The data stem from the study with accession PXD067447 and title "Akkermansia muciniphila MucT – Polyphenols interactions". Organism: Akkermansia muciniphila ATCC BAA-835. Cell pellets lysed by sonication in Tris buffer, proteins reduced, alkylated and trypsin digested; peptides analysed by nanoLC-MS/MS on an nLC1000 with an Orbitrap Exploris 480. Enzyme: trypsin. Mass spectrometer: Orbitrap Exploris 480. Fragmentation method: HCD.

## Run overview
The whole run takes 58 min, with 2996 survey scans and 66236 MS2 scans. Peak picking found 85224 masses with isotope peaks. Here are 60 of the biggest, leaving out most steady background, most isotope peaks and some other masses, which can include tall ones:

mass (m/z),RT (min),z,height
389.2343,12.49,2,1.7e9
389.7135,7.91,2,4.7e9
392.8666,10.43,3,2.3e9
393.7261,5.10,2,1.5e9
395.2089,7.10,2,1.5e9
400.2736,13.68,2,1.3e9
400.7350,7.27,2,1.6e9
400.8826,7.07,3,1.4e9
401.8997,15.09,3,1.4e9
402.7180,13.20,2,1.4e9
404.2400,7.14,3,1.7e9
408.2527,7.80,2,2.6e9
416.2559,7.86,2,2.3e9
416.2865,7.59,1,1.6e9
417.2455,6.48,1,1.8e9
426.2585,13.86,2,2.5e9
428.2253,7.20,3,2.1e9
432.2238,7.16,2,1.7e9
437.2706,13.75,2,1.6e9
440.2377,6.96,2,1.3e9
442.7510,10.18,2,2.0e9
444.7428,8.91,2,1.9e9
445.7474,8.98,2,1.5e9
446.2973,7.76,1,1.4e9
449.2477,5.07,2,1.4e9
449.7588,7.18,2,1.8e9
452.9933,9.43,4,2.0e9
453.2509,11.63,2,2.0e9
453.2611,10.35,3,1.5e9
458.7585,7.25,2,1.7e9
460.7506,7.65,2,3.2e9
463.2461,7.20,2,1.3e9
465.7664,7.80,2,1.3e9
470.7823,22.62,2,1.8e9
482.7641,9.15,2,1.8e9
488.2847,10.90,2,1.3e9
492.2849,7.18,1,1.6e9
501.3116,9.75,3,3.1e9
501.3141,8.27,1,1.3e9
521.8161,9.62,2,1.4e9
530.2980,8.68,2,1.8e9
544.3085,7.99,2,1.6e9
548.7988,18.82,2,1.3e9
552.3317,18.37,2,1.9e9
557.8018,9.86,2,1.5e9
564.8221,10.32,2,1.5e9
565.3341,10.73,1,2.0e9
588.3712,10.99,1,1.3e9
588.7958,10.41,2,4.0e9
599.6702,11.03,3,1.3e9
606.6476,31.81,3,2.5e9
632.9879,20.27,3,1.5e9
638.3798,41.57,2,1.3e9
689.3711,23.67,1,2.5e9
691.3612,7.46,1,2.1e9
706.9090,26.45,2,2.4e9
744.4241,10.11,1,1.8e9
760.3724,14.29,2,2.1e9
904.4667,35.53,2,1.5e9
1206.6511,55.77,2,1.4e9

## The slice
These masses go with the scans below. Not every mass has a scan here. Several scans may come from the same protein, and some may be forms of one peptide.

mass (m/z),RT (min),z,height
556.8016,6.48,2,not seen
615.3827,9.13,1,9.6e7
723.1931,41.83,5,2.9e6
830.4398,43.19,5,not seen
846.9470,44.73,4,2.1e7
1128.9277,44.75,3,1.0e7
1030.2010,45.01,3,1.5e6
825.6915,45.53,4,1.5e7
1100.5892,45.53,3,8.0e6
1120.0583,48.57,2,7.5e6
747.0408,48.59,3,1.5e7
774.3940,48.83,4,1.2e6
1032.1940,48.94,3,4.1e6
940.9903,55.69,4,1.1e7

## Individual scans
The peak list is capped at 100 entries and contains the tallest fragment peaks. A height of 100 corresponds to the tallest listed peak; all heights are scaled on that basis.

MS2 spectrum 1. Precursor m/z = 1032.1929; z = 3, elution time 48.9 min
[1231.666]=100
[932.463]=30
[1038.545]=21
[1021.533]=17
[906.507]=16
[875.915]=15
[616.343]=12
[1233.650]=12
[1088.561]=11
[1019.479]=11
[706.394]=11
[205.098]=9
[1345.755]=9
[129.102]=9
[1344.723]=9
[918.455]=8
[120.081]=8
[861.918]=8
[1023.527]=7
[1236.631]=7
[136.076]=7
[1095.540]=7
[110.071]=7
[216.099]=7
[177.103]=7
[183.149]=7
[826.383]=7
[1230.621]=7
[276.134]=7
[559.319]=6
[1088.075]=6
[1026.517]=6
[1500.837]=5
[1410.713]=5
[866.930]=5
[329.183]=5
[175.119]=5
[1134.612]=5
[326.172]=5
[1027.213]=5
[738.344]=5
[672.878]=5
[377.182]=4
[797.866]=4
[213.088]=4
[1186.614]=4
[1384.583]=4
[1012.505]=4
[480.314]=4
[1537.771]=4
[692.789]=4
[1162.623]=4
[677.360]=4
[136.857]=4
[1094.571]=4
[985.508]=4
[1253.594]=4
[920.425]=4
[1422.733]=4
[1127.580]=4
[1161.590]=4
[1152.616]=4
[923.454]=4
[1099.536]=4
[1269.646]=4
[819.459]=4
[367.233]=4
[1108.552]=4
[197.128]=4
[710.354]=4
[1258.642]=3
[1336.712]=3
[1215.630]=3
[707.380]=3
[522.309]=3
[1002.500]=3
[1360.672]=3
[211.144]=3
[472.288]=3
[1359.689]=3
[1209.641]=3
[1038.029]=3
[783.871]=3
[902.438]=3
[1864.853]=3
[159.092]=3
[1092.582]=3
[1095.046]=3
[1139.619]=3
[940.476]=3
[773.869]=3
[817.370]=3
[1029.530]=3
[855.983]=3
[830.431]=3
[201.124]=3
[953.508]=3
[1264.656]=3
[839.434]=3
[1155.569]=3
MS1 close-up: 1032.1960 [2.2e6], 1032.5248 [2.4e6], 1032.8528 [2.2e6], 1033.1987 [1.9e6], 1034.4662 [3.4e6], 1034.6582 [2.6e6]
Fragment ions:
175.119	y1 +R
472.288	y4 +PVT
559.319	y5 +S
706.394	y6 +F
819.459	y7 +I
906.507	y8 +S
1021.533	y9 +D
1134.612	y10 +I
1231.666	y11 +P
616.343	y11++
672.878	y12++ +I
1500.837	y14 +GV
855.983	y16++ +PI
1038.545	y19++ +PD(+21.98)M
1088.075	y20++ +V
1359.689	y25++
940.476	y26+++ +T
205.098	b2 +GF
276.134	b3 +A
377.182	b4 +T
920.425	b9
1019.479	b10 +V
1384.583	b13 +PD(+21.98)M
692.789	b13++
797.866	b15++ +PI
826.383	b16++ +G
875.915	b17++ +V
932.463	b18++ +I
1095.046	b21++ +PID
1360.672	b26++
1029.530	y19-H2O++
1264.656	y23-H2O++
817.370	b16-H2O++
923.454	b18-H2O++
177.103	a2
1026.517	precursor-NH3+++
183.149	internal PI-CO
197.128	internal VP
201.124	internal SI
211.144	internal PI
326.172	internal PID
367.233	internal PIGV
120.081	imm F
1095.540	b21++ iso1
Putative peptide: GFATGDENKVPDMPIGVIPIDSIFSPVTR with a sodium ion in place of a proton (+21.982 Da) (unlocalised) (confidence 90%)
Protein: DNA-directed RNA polymerase subunit alpha (rpoA, B2UL53)

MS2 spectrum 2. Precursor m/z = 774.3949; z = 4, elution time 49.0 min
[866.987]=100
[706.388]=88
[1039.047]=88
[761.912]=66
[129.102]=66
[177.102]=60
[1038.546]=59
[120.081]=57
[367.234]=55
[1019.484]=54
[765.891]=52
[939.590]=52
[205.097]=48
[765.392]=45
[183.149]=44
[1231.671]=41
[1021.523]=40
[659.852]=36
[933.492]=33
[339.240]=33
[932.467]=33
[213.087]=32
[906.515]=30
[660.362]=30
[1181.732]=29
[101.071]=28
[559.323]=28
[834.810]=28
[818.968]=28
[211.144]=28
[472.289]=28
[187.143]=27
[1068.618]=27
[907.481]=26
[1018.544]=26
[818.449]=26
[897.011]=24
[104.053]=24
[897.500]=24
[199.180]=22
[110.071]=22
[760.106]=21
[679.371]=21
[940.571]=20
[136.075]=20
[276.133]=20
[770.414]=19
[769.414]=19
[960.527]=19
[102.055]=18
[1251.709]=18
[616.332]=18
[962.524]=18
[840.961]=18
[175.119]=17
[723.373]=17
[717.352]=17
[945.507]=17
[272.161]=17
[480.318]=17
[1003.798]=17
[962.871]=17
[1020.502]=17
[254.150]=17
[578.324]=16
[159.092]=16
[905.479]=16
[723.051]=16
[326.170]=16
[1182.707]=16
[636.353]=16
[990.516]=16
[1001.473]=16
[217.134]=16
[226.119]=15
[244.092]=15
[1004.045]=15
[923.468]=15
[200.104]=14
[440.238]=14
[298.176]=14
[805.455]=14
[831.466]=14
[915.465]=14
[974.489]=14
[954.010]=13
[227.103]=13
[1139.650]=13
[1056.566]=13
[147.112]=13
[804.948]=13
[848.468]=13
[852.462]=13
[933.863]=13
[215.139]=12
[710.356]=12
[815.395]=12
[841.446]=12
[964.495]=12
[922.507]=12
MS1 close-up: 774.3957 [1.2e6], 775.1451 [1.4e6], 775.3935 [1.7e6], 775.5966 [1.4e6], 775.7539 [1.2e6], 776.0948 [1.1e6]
Same neutral mass and time as scan 1, whose y4, y5, y6, y8, y9, y11, y11++ and y19++ recur. So it is probably the same peptide, although on its own this scan gives no match.
Fragment ions: -
Putative peptide: none found

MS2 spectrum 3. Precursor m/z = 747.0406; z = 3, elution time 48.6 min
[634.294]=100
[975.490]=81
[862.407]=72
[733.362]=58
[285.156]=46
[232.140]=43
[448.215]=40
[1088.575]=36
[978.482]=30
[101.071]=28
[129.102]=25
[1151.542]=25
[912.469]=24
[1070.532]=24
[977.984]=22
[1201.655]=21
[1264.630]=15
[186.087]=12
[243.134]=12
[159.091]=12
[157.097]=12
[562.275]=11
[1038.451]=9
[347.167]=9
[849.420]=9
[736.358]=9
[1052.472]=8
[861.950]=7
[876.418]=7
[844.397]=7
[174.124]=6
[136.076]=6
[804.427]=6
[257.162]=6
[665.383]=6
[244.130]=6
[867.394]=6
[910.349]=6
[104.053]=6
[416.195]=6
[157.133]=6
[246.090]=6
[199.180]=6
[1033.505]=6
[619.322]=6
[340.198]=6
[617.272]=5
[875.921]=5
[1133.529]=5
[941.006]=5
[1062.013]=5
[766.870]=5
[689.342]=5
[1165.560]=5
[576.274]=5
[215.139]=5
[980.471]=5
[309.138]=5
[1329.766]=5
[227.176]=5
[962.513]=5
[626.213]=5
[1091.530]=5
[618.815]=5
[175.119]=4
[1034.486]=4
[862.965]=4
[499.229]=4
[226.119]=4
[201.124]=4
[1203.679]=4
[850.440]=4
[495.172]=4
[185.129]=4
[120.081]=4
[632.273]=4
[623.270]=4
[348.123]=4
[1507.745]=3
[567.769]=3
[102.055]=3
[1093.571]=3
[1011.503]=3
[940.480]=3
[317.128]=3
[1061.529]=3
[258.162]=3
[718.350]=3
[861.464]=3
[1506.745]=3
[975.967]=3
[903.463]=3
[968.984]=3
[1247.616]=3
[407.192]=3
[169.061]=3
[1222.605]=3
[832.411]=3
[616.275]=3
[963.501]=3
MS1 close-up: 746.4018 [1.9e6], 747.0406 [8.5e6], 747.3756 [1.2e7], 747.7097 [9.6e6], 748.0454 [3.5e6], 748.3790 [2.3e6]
Fragment ions:
175.119	y1 +R
232.140	y2 +G
347.167	y3 +D
448.215	y4 +T
634.294	y5 +W
733.362	y6 +V
862.407	y7 +E
975.490	y8 +L
1088.575	y9 +I
1201.655	y10 +L
1329.766	y11 +K
665.383	y11++
804.427	y13++ +YD
861.950	y14++ +D
912.469	y15++ +T
977.984	y16++ +M
1070.532	y18++ +GQ
157.097	b2 +VG
285.156	b3 +Q
416.195	b4 +M
632.273	b6 +TD
910.349	b8 +YD
1038.451	b9 +K
1151.542	b10 +L
576.274	b10++
1264.630	b11 +I
1506.745	b13 +LE
616.275	y5-H2O
617.272	y5-NH3
309.138	y5-NH3++
844.397	y7-H2O
903.463	y15-H2O++
968.984	y16-H2O++
1033.505	y17-NH3++
1061.529	y18-H2O++
1062.013	y18-NH3++
499.229	b5-H2O
1133.529	b10-H2O
567.769	b10-NH3++
1247.616	b11-NH3
129.102	a2
257.162	a3
186.087	internal GQ
199.180	internal LI-CO
215.139	internal LE-CO
227.176	internal LI
243.134	internal LE
244.130	internal DK
317.128	internal GQM
348.123	internal MTD
407.192	internal YDK
495.172	internal TDYD
101.071	imm Q
102.055	imm E
104.053	imm M
136.076	imm Y
159.091	imm W
978.482	y16++ iso1
1507.745	b13 iso1
Putative peptide: VGQMTDYDKLILEVWTDGR (confidence 99%)
Protein: DNA-directed RNA polymerase subunit alpha (rpoA, B2UL53)

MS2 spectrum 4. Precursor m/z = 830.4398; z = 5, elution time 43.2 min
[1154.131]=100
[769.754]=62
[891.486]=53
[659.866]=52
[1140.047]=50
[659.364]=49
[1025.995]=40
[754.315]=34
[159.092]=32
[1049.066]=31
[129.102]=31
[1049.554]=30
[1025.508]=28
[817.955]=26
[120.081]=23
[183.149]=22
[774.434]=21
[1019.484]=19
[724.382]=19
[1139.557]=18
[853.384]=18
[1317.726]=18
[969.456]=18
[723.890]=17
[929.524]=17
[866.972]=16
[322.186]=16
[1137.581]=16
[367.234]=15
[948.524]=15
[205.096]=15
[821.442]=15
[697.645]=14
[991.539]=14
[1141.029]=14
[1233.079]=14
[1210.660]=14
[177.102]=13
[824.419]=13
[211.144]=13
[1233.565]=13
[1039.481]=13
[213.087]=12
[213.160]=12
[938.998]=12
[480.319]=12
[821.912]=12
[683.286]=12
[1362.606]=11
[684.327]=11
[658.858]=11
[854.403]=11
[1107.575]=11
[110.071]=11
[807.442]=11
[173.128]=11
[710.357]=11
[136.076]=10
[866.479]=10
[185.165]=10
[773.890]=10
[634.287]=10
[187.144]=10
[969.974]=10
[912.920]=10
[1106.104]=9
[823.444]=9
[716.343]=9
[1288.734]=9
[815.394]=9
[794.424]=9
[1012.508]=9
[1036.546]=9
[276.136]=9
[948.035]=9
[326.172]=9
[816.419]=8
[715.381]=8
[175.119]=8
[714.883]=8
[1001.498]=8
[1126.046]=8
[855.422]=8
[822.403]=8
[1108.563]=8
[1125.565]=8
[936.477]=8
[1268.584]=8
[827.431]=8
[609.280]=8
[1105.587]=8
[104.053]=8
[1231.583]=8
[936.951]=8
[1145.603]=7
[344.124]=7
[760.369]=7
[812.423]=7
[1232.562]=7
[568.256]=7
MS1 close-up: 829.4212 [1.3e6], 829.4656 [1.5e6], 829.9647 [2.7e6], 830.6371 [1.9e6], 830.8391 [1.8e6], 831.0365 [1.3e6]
Compared with scan 1, the neutral mass is about 1053.61 Da heavier. Recurring here: scan 1's b2, b3, b10 and y1.
Fragment ions:
175.119	y1 +R
774.434	y13++
817.955	y14++ +S
891.486	y15++ +F
948.035	y16++ +I
991.539	y17++ +S
1049.066	y18++ +D
1105.587	y19++ +I
1154.131	y20++ +P
769.754	y20+++
1210.660	y21++ +I
807.442	y21+++
1288.734	y23++ +GV
929.524	y25+++ +PI
205.096	b2 +GF
276.136	b3 +A
1019.484	b10
1231.583	b12 +PD
1362.606	b13 +M
815.394	b16++ +PIG
969.974	b19++ +VIP
1145.603	y20-NH3++
177.102	a2
326.172	internal PID
367.234	internal PIGV
480.319	internal PIGVI
104.053	imm M
120.081	imm F
136.076	imm Y
Putative peptide: GFATGDENKVPDMPIGVIPIDSIFSPVTRVKYSVQNTR (confidence 90%)
Protein: DNA-directed RNA polymerase subunit alpha (rpoA, B2UL53)

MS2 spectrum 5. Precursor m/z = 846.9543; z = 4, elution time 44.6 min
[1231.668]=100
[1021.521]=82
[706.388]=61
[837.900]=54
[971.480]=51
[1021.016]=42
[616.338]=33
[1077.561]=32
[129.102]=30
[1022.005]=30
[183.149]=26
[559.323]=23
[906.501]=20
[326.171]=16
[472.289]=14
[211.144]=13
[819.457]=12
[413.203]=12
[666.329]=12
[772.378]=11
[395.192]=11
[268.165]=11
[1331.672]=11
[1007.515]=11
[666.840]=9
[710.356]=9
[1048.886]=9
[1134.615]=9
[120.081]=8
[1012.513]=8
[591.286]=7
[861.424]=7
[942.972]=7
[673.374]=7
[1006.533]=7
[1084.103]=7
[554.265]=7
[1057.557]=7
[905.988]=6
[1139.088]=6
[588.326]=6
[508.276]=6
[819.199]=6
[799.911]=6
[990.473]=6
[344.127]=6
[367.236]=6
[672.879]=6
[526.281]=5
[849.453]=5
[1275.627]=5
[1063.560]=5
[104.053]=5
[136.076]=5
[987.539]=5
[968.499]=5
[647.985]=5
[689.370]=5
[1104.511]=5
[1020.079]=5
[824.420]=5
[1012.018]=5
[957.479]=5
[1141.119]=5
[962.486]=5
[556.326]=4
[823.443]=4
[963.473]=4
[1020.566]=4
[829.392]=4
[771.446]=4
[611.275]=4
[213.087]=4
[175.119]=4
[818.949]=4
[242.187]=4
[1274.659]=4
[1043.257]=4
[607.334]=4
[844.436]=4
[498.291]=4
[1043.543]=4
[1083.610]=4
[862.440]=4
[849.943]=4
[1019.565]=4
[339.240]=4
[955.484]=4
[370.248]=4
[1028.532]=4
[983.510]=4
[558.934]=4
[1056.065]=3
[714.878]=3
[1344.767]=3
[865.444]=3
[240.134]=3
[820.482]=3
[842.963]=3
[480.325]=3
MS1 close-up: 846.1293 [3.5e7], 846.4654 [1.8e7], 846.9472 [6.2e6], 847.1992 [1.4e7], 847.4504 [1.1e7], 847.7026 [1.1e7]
Relative to scan 1, this peptide measures about 290.23 Da heavier. Shared peaks include that scan's y6, y7, y8, y9, y10, y11, y11++ and y12++. Shifted by that mass, divided by the ion's charge: that scan's b13++ to 837.900 (b16++ here), b15++ to 942.972 (b18++ here), b16++ to 971.480 (b19++ here), b17++ to 1021.016 (b20++ here), b18++ to 1077.561 (b21++ here).
Fragment ions:
175.119	y1 +R
472.289	y4 +PVT
559.323	y5 +S
706.388	y6 +F
819.457	y7 +I
906.501	y8 +S
1021.521	y9 +D
1134.615	y10 +I
1231.668	y11 +P
616.338	y11++
1344.767	y12 +I
672.879	y12++
1141.119	y21++
588.326	b6
689.370	b7 +T
861.424	b9 +GD
990.473	b10 +E
1104.511	b11 +N
1331.672	b13 +KV
666.329	b13++
714.878	b14++ +P
772.378	b15++ +D
837.900	b16++ +M
558.934	b16+++
591.286	b17+++ +P
942.972	b18++ +I
971.480	b19++ +G
647.985	b19+++
1021.016	b20++ +V
1077.561	b21++ +I
607.334	y11-H2O++
829.392	b16-NH3++
962.486	b19-H2O++
1012.018	b20-H2O++
1012.513	b20-NH3++
1274.659	b25-H2O++
129.102	a2
183.149	internal PI-CO
211.144	internal PI
213.087	internal PD
268.165	internal PIG
326.171	internal PID
344.127	internal PDM
367.236	internal PIGV
413.203	internal PIDS
554.265	internal PDMPI
104.053	imm M
120.081	imm F
Putative peptide: VGRGFATGDENKVPDMPIGVIPIDSIFSPVTR (confidence 90%)
Protein: DNA-directed RNA polymerase subunit alpha (rpoA, B2UL53)

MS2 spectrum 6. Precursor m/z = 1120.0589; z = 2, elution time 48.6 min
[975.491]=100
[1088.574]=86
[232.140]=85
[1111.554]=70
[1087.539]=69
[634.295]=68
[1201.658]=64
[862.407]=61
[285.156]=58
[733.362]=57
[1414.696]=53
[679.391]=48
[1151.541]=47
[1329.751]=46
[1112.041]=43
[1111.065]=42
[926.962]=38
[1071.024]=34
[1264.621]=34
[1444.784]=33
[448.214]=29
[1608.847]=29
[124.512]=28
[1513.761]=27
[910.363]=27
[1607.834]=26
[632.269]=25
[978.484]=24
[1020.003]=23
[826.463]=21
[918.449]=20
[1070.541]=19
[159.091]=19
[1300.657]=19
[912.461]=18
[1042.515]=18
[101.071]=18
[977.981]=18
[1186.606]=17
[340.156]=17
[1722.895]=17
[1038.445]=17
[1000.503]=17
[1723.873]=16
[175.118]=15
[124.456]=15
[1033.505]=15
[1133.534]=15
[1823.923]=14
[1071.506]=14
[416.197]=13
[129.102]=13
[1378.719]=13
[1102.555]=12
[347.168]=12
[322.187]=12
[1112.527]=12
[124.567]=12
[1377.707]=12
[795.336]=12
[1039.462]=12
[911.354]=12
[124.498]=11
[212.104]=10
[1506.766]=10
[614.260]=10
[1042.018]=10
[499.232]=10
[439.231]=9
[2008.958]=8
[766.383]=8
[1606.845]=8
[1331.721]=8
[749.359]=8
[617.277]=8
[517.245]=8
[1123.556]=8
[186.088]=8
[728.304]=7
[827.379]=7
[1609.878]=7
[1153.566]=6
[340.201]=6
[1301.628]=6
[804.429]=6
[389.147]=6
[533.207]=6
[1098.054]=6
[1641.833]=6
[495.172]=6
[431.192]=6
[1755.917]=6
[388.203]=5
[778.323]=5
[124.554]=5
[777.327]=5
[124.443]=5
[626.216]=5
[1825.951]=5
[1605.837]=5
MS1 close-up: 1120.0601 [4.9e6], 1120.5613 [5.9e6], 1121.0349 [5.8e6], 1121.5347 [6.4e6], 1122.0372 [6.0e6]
Same neutral mass as scan 3, at another charge and at about the same time. Shared peaks include scan 3's y7, y8, y9, y10, y11, y13++, y15++ and y16++.
Fragment ions:
175.118	y1 +R
232.140	y2 +G
347.168	y3 +D
448.214	y4 +T
634.295	y5 +W
733.362	y6 +V
862.407	y7 +E
975.491	y8 +L
1088.574	y9 +I
1201.658	y10 +L
1329.751	y11 +K
1444.784	y12 +D
1607.834	y13 +Y
804.429	y13++
1823.923	y15 +TD
912.461	y15++
977.981	y16++ +M
1042.018	y17++ +Q
285.156	b3 +VGQ
416.197	b4 +M
517.245	b5 +T
632.269	b6 +D
795.336	b7 +Y
910.363	b8 +D
1038.445	b9 +K
1151.541	b10 +L
1264.621	b11 +I
1377.707	b12 +L
1506.766	b13 +E
1605.837	b14 +V
431.192	y4-NH3
617.277	y5-NH3
1033.505	y17-NH3++
499.232	b5-H2O
614.260	b6-H2O
777.327	b7-H2O
1133.534	b10-H2O
129.102	a2
388.203	a4
1111.065	precursor-H2O++
1111.554	precursor-NH3++
186.088	internal GQ
495.172	internal TDYD
101.071	imm Q
159.091	imm W
978.484	y16++ iso1
1042.515	y17++ iso1
1378.719	b12 iso1
1606.845	b14 iso1
1608.847	y13 iso1
Putative peptide: VGQMTDYDKLILEVWTDGR (confidence 99%)
Protein: DNA-directed RNA polymerase subunit alpha (rpoA, B2UL53)

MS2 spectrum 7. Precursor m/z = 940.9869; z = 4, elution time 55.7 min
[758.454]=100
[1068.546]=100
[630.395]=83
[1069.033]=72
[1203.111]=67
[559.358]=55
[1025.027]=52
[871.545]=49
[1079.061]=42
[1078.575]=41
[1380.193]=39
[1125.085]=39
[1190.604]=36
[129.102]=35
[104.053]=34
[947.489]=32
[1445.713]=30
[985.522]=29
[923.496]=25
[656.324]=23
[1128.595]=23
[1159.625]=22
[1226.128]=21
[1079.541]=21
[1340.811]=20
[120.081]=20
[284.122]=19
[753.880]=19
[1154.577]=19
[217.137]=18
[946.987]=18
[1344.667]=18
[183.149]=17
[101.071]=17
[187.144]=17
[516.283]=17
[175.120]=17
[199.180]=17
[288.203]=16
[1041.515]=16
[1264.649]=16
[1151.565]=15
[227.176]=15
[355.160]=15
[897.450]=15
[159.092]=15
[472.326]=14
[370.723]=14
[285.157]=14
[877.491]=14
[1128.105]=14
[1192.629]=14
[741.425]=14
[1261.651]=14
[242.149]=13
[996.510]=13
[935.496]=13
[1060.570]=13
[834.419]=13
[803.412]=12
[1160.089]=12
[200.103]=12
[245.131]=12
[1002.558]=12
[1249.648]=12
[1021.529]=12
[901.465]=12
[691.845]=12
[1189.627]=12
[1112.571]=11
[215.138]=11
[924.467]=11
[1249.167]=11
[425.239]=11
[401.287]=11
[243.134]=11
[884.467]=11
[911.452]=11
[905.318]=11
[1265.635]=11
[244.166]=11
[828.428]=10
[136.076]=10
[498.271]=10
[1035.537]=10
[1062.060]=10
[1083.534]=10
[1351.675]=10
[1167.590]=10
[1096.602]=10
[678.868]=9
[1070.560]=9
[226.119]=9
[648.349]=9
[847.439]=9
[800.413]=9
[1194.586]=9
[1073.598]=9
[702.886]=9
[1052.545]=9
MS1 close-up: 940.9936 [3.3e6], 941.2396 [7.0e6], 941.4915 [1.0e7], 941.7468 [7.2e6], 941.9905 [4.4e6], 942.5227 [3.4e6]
Compared with scan 6, the neutral mass is about 1521.82 Da heavier. The peaks in common include that scan's b3, b11 and y1.
Fragment ions:
175.120	y1 +R
288.203	y2 +L
401.287	y3 +I
472.326	y4 +A
559.358	y5 +S
630.395	y6 +A
758.454	y7 +Q
871.545	y8 +L
1073.598	y10 +AM
678.868	y13++ +PAD
877.491	y17++
985.522	y19++ +TD
1078.575	y20++ +W
1128.105	y21++ +V
1192.629	y22++ +E
1249.167	y23++ +L
1159.625	y31+++
285.157	b3 +VGQ
1264.649	b11
753.880	b13++ +LE
803.412	b14++ +V
946.987	b16++ +WT
1167.590	b20++
1203.111	b21++ +A
1344.667	b24++ +PAD
1380.193	b25++ +A
1445.713	b26++ +M
741.425	y7-NH3
370.723	y7-H2O++
1194.586	b21-NH3++
129.102	a2
199.180	internal LI-CO
200.103	internal QA
215.138	internal LE-CO
217.137	internal ML-CO
227.176	internal LI
242.149	internal LQ
243.134	internal LE
245.131	internal ML
284.122	internal PAD
355.160	internal APAD
101.071	imm Q
104.053	imm M
136.076	imm Y
159.092	imm W
947.489	b16++ iso1
Putative peptide: VGQMTDYDKLILEVWTDGRIAPADAMLQASAILR (confidence 90%)
Protein: DNA-directed RNA polymerase subunit alpha (rpoA, B2UL53)

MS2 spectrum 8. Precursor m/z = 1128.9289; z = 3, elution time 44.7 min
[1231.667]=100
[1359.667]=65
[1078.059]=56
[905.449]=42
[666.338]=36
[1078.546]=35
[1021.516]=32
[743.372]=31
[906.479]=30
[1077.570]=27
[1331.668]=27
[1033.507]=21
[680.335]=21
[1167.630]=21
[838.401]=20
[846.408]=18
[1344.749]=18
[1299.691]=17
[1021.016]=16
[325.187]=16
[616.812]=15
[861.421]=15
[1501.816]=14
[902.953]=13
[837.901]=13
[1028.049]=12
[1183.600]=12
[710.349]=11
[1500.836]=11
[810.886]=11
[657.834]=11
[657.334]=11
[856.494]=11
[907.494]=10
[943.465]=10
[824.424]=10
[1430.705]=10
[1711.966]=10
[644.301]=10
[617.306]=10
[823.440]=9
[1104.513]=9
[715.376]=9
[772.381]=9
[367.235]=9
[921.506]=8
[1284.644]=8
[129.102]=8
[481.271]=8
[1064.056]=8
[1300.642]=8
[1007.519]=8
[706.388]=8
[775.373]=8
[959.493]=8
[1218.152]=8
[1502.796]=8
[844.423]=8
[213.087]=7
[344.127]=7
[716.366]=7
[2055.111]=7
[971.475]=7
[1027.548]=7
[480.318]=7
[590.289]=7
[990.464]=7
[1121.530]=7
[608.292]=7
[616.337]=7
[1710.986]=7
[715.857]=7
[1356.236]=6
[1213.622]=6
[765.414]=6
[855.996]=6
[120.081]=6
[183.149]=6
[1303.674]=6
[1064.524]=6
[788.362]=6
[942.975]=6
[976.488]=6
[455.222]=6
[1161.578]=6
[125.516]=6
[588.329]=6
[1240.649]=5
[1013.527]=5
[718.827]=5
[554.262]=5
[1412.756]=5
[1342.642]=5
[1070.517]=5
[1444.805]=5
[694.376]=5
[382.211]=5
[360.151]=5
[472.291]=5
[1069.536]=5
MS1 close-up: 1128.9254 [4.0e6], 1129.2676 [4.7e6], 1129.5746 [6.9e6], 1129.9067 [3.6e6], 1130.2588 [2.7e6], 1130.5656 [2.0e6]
The same neutral mass as scan 5, in a different charge state and at about the same time. The peaks in common include scan 5's b20++, b21++, y4, y6, y9, y11, y11++ and y12.
Fragment ions:
472.291	y4
706.388	y6 +FS
1021.516	y9 +DSI
1231.667	y11 +PI
616.337	y11++
1344.749	y12 +I
1500.836	y14 +GV
1710.986	y16 +PI
855.996	y16++
921.506	y17++ +M
1027.548	y19++ +PD
588.329	b6
861.421	b9 +TGD
990.464	b10 +E
1104.513	b11 +N
616.812	b12++ +K
1331.668	b13 +V
666.338	b13++
772.381	b15++ +PD
837.901	b16++ +M
942.975	b18++ +PI
971.475	b19++ +G
1021.016	b20++ +V
1077.570	b21++ +I
608.292	b12-NH3++
657.334	b13-H2O++
657.834	b13-NH3++
129.102	a2
1303.674	a13
344.127	internal PDM
367.235	internal PIGV
480.318	internal PIGVI
554.262	internal PDMPI
120.081	imm F
838.401	b16++ iso1
856.494	y16++ iso1
1028.049	y19++ iso1
Putative peptide: VGRGFATGDENKVPDMPIGVIPIDSIFSPVTR (confidence 90%)
Protein: DNA-directed RNA polymerase subunit alpha (rpoA, B2UL53)
Apparently also in the isolation window: DFPVQGVPTELPGVAFTEAAPTQGAPFATEQGR (3+), giving y5 590.289, b6 644.301, b7 743.372, y8 905.449, y9 976.488, y10 1033.507, b10 1070.517, b11 1183.600, y13 1359.667, y14 1430.705

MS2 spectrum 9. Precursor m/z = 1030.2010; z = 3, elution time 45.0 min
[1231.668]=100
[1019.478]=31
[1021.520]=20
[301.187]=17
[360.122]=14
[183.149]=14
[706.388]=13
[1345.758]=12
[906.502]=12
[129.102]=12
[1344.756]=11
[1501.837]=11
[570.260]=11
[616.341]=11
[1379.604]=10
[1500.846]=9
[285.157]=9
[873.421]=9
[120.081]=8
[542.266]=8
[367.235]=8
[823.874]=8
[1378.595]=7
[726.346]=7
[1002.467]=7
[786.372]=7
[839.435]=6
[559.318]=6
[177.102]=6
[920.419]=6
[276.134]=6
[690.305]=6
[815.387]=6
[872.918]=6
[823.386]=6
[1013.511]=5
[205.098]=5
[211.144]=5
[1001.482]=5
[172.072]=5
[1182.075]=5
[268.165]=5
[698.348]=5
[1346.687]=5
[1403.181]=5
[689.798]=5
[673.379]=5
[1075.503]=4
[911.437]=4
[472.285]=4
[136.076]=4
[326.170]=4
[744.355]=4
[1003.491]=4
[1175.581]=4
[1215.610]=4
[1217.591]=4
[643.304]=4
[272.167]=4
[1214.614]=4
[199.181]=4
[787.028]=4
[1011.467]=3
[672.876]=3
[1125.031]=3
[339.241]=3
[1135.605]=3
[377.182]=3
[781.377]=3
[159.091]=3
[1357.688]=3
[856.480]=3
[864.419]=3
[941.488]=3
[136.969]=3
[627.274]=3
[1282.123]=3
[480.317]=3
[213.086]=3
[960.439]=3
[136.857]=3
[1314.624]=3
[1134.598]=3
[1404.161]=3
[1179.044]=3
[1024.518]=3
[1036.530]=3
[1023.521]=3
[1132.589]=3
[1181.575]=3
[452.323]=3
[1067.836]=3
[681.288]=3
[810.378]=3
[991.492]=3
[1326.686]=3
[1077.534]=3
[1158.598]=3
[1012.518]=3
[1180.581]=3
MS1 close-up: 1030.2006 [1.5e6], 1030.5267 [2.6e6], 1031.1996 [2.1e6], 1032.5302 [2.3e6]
Compared with scan 1, this peptide measures about 5.98 Da lighter. The peaks in common include that scan's y6, y8, y9, y10, y11, y11++, y12++ and y14. Shifted by that mass, divided by the ion's charge: that scan's b13 to 1378.595, b13++ to 689.798, b16++ to 823.386, b17++ to 872.918, b26++ to 1357.688.
Fragment ions:
472.285	y4
559.318	y5 +S
706.388	y6 +F
906.502	y8 +SI
1021.520	y9 +D
1134.598	y10 +I
1231.668	y11 +P
616.341	y11++
1344.756	y12 +I
672.876	y12++
1500.846	y14 +GV
205.098	b2 +GF
276.134	b3 +A
377.182	b4 +T
920.419	b9
1019.478	b10 +V
1378.595	b13 +PDM(+15.99)
689.798	b13++
823.386	b16++ +PIG
872.918	b17++ +V
1357.688	b26++
1001.482	b10-H2O
1002.467	b10-NH3
681.288	b13-NH3++
177.102	a2
1024.518	precursor-NH3+++
183.149	internal PI-CO
211.144	internal PI
213.086	internal PD
268.165	internal PIG
326.170	internal PID
360.122	internal PDM(+15.99)
367.235	internal PIGV
480.317	internal PIGVI
570.260	internal PDM(+15.99)PI
120.081	imm F
673.379	y12++ iso1
690.305	b13++ iso1
873.421	b17++ iso1
1135.605	y10 iso1
1345.758	y12 iso1
1379.604	b13 iso1
1501.837	y14 iso1
Putative peptide: GFATGDENKVPDM(+15.99)PIGVIPIDSIFSPVTR (confidence 90%)
Protein: DNA-directed RNA polymerase subunit alpha (rpoA, B2UL53)

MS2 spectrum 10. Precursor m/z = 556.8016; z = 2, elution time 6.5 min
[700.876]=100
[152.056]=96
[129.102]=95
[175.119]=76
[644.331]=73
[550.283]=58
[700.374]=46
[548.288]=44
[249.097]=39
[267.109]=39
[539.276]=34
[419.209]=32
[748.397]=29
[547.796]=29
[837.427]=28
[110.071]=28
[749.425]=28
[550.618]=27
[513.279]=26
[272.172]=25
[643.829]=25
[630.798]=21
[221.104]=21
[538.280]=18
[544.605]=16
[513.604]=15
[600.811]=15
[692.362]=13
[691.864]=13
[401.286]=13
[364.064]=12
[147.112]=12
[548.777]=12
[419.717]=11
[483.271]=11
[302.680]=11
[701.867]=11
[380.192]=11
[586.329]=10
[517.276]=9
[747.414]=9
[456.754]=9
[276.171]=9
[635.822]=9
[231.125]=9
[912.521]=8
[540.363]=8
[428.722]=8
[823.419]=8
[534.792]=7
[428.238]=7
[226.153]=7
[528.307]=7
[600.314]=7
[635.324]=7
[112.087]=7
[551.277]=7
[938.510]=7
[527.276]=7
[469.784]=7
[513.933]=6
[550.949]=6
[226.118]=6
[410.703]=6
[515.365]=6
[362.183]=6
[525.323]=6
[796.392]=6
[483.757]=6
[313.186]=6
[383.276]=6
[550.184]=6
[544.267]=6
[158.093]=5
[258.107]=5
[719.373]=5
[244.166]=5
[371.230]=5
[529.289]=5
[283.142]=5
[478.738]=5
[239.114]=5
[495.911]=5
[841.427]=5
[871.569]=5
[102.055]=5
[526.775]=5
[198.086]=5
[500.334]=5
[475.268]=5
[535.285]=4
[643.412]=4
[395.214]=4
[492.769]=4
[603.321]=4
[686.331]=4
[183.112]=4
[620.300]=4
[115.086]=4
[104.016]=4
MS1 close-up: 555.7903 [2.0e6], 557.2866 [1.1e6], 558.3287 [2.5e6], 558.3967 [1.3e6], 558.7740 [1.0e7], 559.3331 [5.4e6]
Fragment ions:
175.119	y1 +R
272.172	y2 +P
586.329	y5 +GKE
700.374	y6 +N
837.427	y7 +H
483.271	y8++ +K
276.171	b2 +FK
527.276	b4 +HN
841.427	b7 +GKE
158.093	y1-NH3
410.703	y7-NH3++
395.214	b3-H2O
823.419	b7-H2O
547.796	precursor-H2O++
548.288	precursor-NH3++
102.055	imm E
110.071	imm H
112.087	imm R-NH3
Putative peptide: FKHNGKEPR (confidence 99%)
Protein: DNA-directed RNA polymerase subunit alpha (rpoA, B2UL53)

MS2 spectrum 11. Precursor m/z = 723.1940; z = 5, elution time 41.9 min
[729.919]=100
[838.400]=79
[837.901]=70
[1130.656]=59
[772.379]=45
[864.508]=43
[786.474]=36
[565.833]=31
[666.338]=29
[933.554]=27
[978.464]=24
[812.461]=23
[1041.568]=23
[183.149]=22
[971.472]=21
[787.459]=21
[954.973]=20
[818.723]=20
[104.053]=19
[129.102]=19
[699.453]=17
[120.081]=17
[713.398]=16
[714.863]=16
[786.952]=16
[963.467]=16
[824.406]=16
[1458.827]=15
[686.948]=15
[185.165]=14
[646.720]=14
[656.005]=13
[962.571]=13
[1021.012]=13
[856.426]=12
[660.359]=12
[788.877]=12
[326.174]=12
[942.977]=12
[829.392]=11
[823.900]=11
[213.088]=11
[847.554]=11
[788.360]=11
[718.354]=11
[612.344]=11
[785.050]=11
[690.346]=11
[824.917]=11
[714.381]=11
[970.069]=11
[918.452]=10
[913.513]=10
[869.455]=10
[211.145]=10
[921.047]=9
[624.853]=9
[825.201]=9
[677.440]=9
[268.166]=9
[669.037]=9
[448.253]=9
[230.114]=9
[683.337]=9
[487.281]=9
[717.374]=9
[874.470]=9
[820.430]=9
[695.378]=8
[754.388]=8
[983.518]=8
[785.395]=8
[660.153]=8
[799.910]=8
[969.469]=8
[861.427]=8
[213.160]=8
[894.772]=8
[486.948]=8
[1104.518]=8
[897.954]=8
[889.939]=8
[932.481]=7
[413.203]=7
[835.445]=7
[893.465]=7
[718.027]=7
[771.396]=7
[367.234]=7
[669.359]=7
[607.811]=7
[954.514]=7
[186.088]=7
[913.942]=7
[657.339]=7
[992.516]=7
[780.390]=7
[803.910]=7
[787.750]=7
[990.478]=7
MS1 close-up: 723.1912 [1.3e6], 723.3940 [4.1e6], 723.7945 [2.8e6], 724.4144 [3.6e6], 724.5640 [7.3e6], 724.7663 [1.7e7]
Against scan 5, this peptide measures about 227.15 Da heavier. Recurring here: scan 5's b11, b13++, b14++, b15++, b16++, b18++, b19++ and b20++. Shifted by that mass, divided by the ion's charge: scan 5's y5 to 786.474 (y7 here), y6 to 933.554 (y8 here), y11 to 1458.827 (y13 here), y11++ to 729.919 (y13++ here).
Fragment ions:
699.453	y6
786.474	y7 +S
933.554	y8 +F
624.853	y11++ +DSI
1458.827	y13 +PI
729.919	y13++
486.948	y13+++
864.508	y16++ +GVI
921.047	y17++ +I
646.720	y18+++ +P
861.427	b9
990.478	b10 +E
1104.518	b11 +N
666.338	b13++ +KV
714.863	b14++ +P
772.379	b15++ +D
837.901	b16++ +M
942.977	b18++ +PI
971.472	b19++ +G
1021.012	b20++ +V
607.811	b12-H2O++
657.339	b13-H2O++
829.392	b16-NH3++
129.102	a2
230.114	internal ATG
268.166	internal PIG
326.174	internal PID
367.234	internal PIGV
413.203	internal PIDS
104.053	imm M
120.081	imm F
487.281	y13+++ iso1
838.400	b16++ iso1
Putative peptide: VGRGFATGDENKVPDMPIGVIPIDSIFSPVTRVK (confidence 90%)
Protein: DNA-directed RNA polymerase subunit alpha (rpoA, B2UL53)

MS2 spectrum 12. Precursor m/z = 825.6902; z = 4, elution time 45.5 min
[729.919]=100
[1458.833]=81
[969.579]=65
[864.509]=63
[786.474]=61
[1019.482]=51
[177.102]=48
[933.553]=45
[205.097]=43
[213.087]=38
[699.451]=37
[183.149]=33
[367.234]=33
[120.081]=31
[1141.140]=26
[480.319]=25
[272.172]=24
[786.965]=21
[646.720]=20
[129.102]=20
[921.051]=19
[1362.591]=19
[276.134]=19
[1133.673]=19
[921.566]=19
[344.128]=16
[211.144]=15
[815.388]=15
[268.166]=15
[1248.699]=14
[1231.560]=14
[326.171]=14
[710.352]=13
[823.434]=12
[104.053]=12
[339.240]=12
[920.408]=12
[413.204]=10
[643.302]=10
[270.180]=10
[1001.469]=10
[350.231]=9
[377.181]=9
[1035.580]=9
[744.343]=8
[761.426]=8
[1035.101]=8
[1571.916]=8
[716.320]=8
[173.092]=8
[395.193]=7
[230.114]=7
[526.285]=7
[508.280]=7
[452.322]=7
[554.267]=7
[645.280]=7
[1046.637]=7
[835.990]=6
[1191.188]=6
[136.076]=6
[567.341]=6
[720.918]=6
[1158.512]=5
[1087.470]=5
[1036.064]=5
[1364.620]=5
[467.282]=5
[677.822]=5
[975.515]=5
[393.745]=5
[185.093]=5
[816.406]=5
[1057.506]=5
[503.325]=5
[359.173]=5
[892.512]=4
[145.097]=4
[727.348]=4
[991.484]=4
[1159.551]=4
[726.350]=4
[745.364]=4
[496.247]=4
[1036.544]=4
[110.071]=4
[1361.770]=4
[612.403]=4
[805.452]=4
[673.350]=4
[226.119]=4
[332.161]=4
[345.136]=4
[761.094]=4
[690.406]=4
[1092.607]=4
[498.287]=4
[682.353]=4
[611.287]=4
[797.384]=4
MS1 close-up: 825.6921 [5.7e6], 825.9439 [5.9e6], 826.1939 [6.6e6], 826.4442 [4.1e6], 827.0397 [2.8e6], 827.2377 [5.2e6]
Compared with scan 11, the neutral mass is about 312.20 Da lighter. The peaks in common include scan 11's y6, y7, y8, y13, y13++, y16++, y17++ and y18+++. Moved by the same mass, divided by the ion's charge: scan 11's b19++ to 815.388 (b16++ here).
Fragment ions:
503.325	y4
699.451	y6 +PV
350.231	y6++
786.474	y7 +S
393.745	y7++
933.553	y8 +F
467.282	y8++
1046.637	y9 +I
1133.673	y10 +S
567.341	y10++
1248.699	y11 +D
1361.770	y12 +I
1458.833	y13 +P
729.919	y13++
1571.916	y14 +I
835.990	y15++ +V
864.509	y16++ +G
921.051	y17++ +I
969.579	y18++ +P
646.720	y18+++
1035.101	y19++ +M
690.406	y19+++
1092.607	y20++ +D
1141.140	y21++ +P
761.094	y21+++
205.097	b2 +GF
276.134	b3 +A
377.181	b4 +T
920.408	b9
1019.482	b10 +V
1231.560	b12 +PD
1362.591	b13 +M
815.388	b16++ +PIG
129.102	y1-H2O
720.918	y13-H2O++
359.173	b4-H2O
1001.469	b10-H2O
177.102	a2
991.484	a10
145.097	internal AT-CO
173.092	internal AT
183.149	internal PI-CO
185.093	internal SP
211.144	internal PI
213.087	internal PD
230.114	internal ATG
268.166	internal PIG
270.180	internal IGV
326.171	internal PID
332.161	internal FSP
344.128	internal PDM
367.234	internal PIGV
413.204	internal PIDS
480.319	internal PIGVI
526.285	internal PIDSI
554.267	internal PDMPI
611.287	internal PDMPIG
104.053	imm M
120.081	imm F
761.426	y21+++ iso1
Putative peptide: GFATGDENKVPDMPIGVIPIDSIFSPVTRVK (confidence 99%)
Protein: DNA-directed RNA polymerase subunit alpha (rpoA, B2UL53)

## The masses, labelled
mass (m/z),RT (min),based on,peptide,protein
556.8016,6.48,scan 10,FKHNGKEPR,rpoA
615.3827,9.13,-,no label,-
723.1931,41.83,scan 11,VGRGFATGDENKVPDMPIGVIPIDSIFSPVTRVK,rpoA
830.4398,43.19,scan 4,GFATGDENKVPDMPIGVIPIDSIFSPVTRVKYSVQNTR,rpoA
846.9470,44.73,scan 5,VGRGFATGDENKVPDMPIGVIPIDSIFSPVTR,rpoA
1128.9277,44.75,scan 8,VGRGFATGDENKVPDMPIGVIPIDSIFSPVTR,rpoA
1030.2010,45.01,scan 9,GFATGDENKVPDM(+15.99)PIGVIPIDSIFSPVTR,rpoA
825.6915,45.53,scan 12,GFATGDENKVPDMPIGVIPIDSIFSPVTRVK,rpoA
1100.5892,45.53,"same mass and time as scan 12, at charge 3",GFATGDENKVPDMPIGVIPIDSIFSPVTRVK,rpoA
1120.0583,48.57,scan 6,VGQMTDYDKLILEVWTDGR,rpoA
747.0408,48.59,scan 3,VGQMTDYDKLILEVWTDGR,rpoA
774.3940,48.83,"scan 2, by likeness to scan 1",GFATGDENKVPDMPIGVIPIDSIFSPVTR with a sodium ion in place of a proton (+21.982 Da); the site is not settled,rpoA
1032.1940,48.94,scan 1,GFATGDENKVPDMPIGVIPIDSIFSPVTR + a sodium ion in place of a proton (+21.982 Da) (site open),rpoA
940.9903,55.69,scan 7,VGQMTDYDKLILEVWTDGRIAPADAMLQASAILR,rpoA

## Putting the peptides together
- Scans 1, 3, 4, 5, 6, 7, 8, 9, 10, 11 and 12: 8 peptides of DNA-directed RNA polymerase subunit alpha (rpoA, B2UL53). These scans cover residues 104-112 and 161-235 of its 374 residues.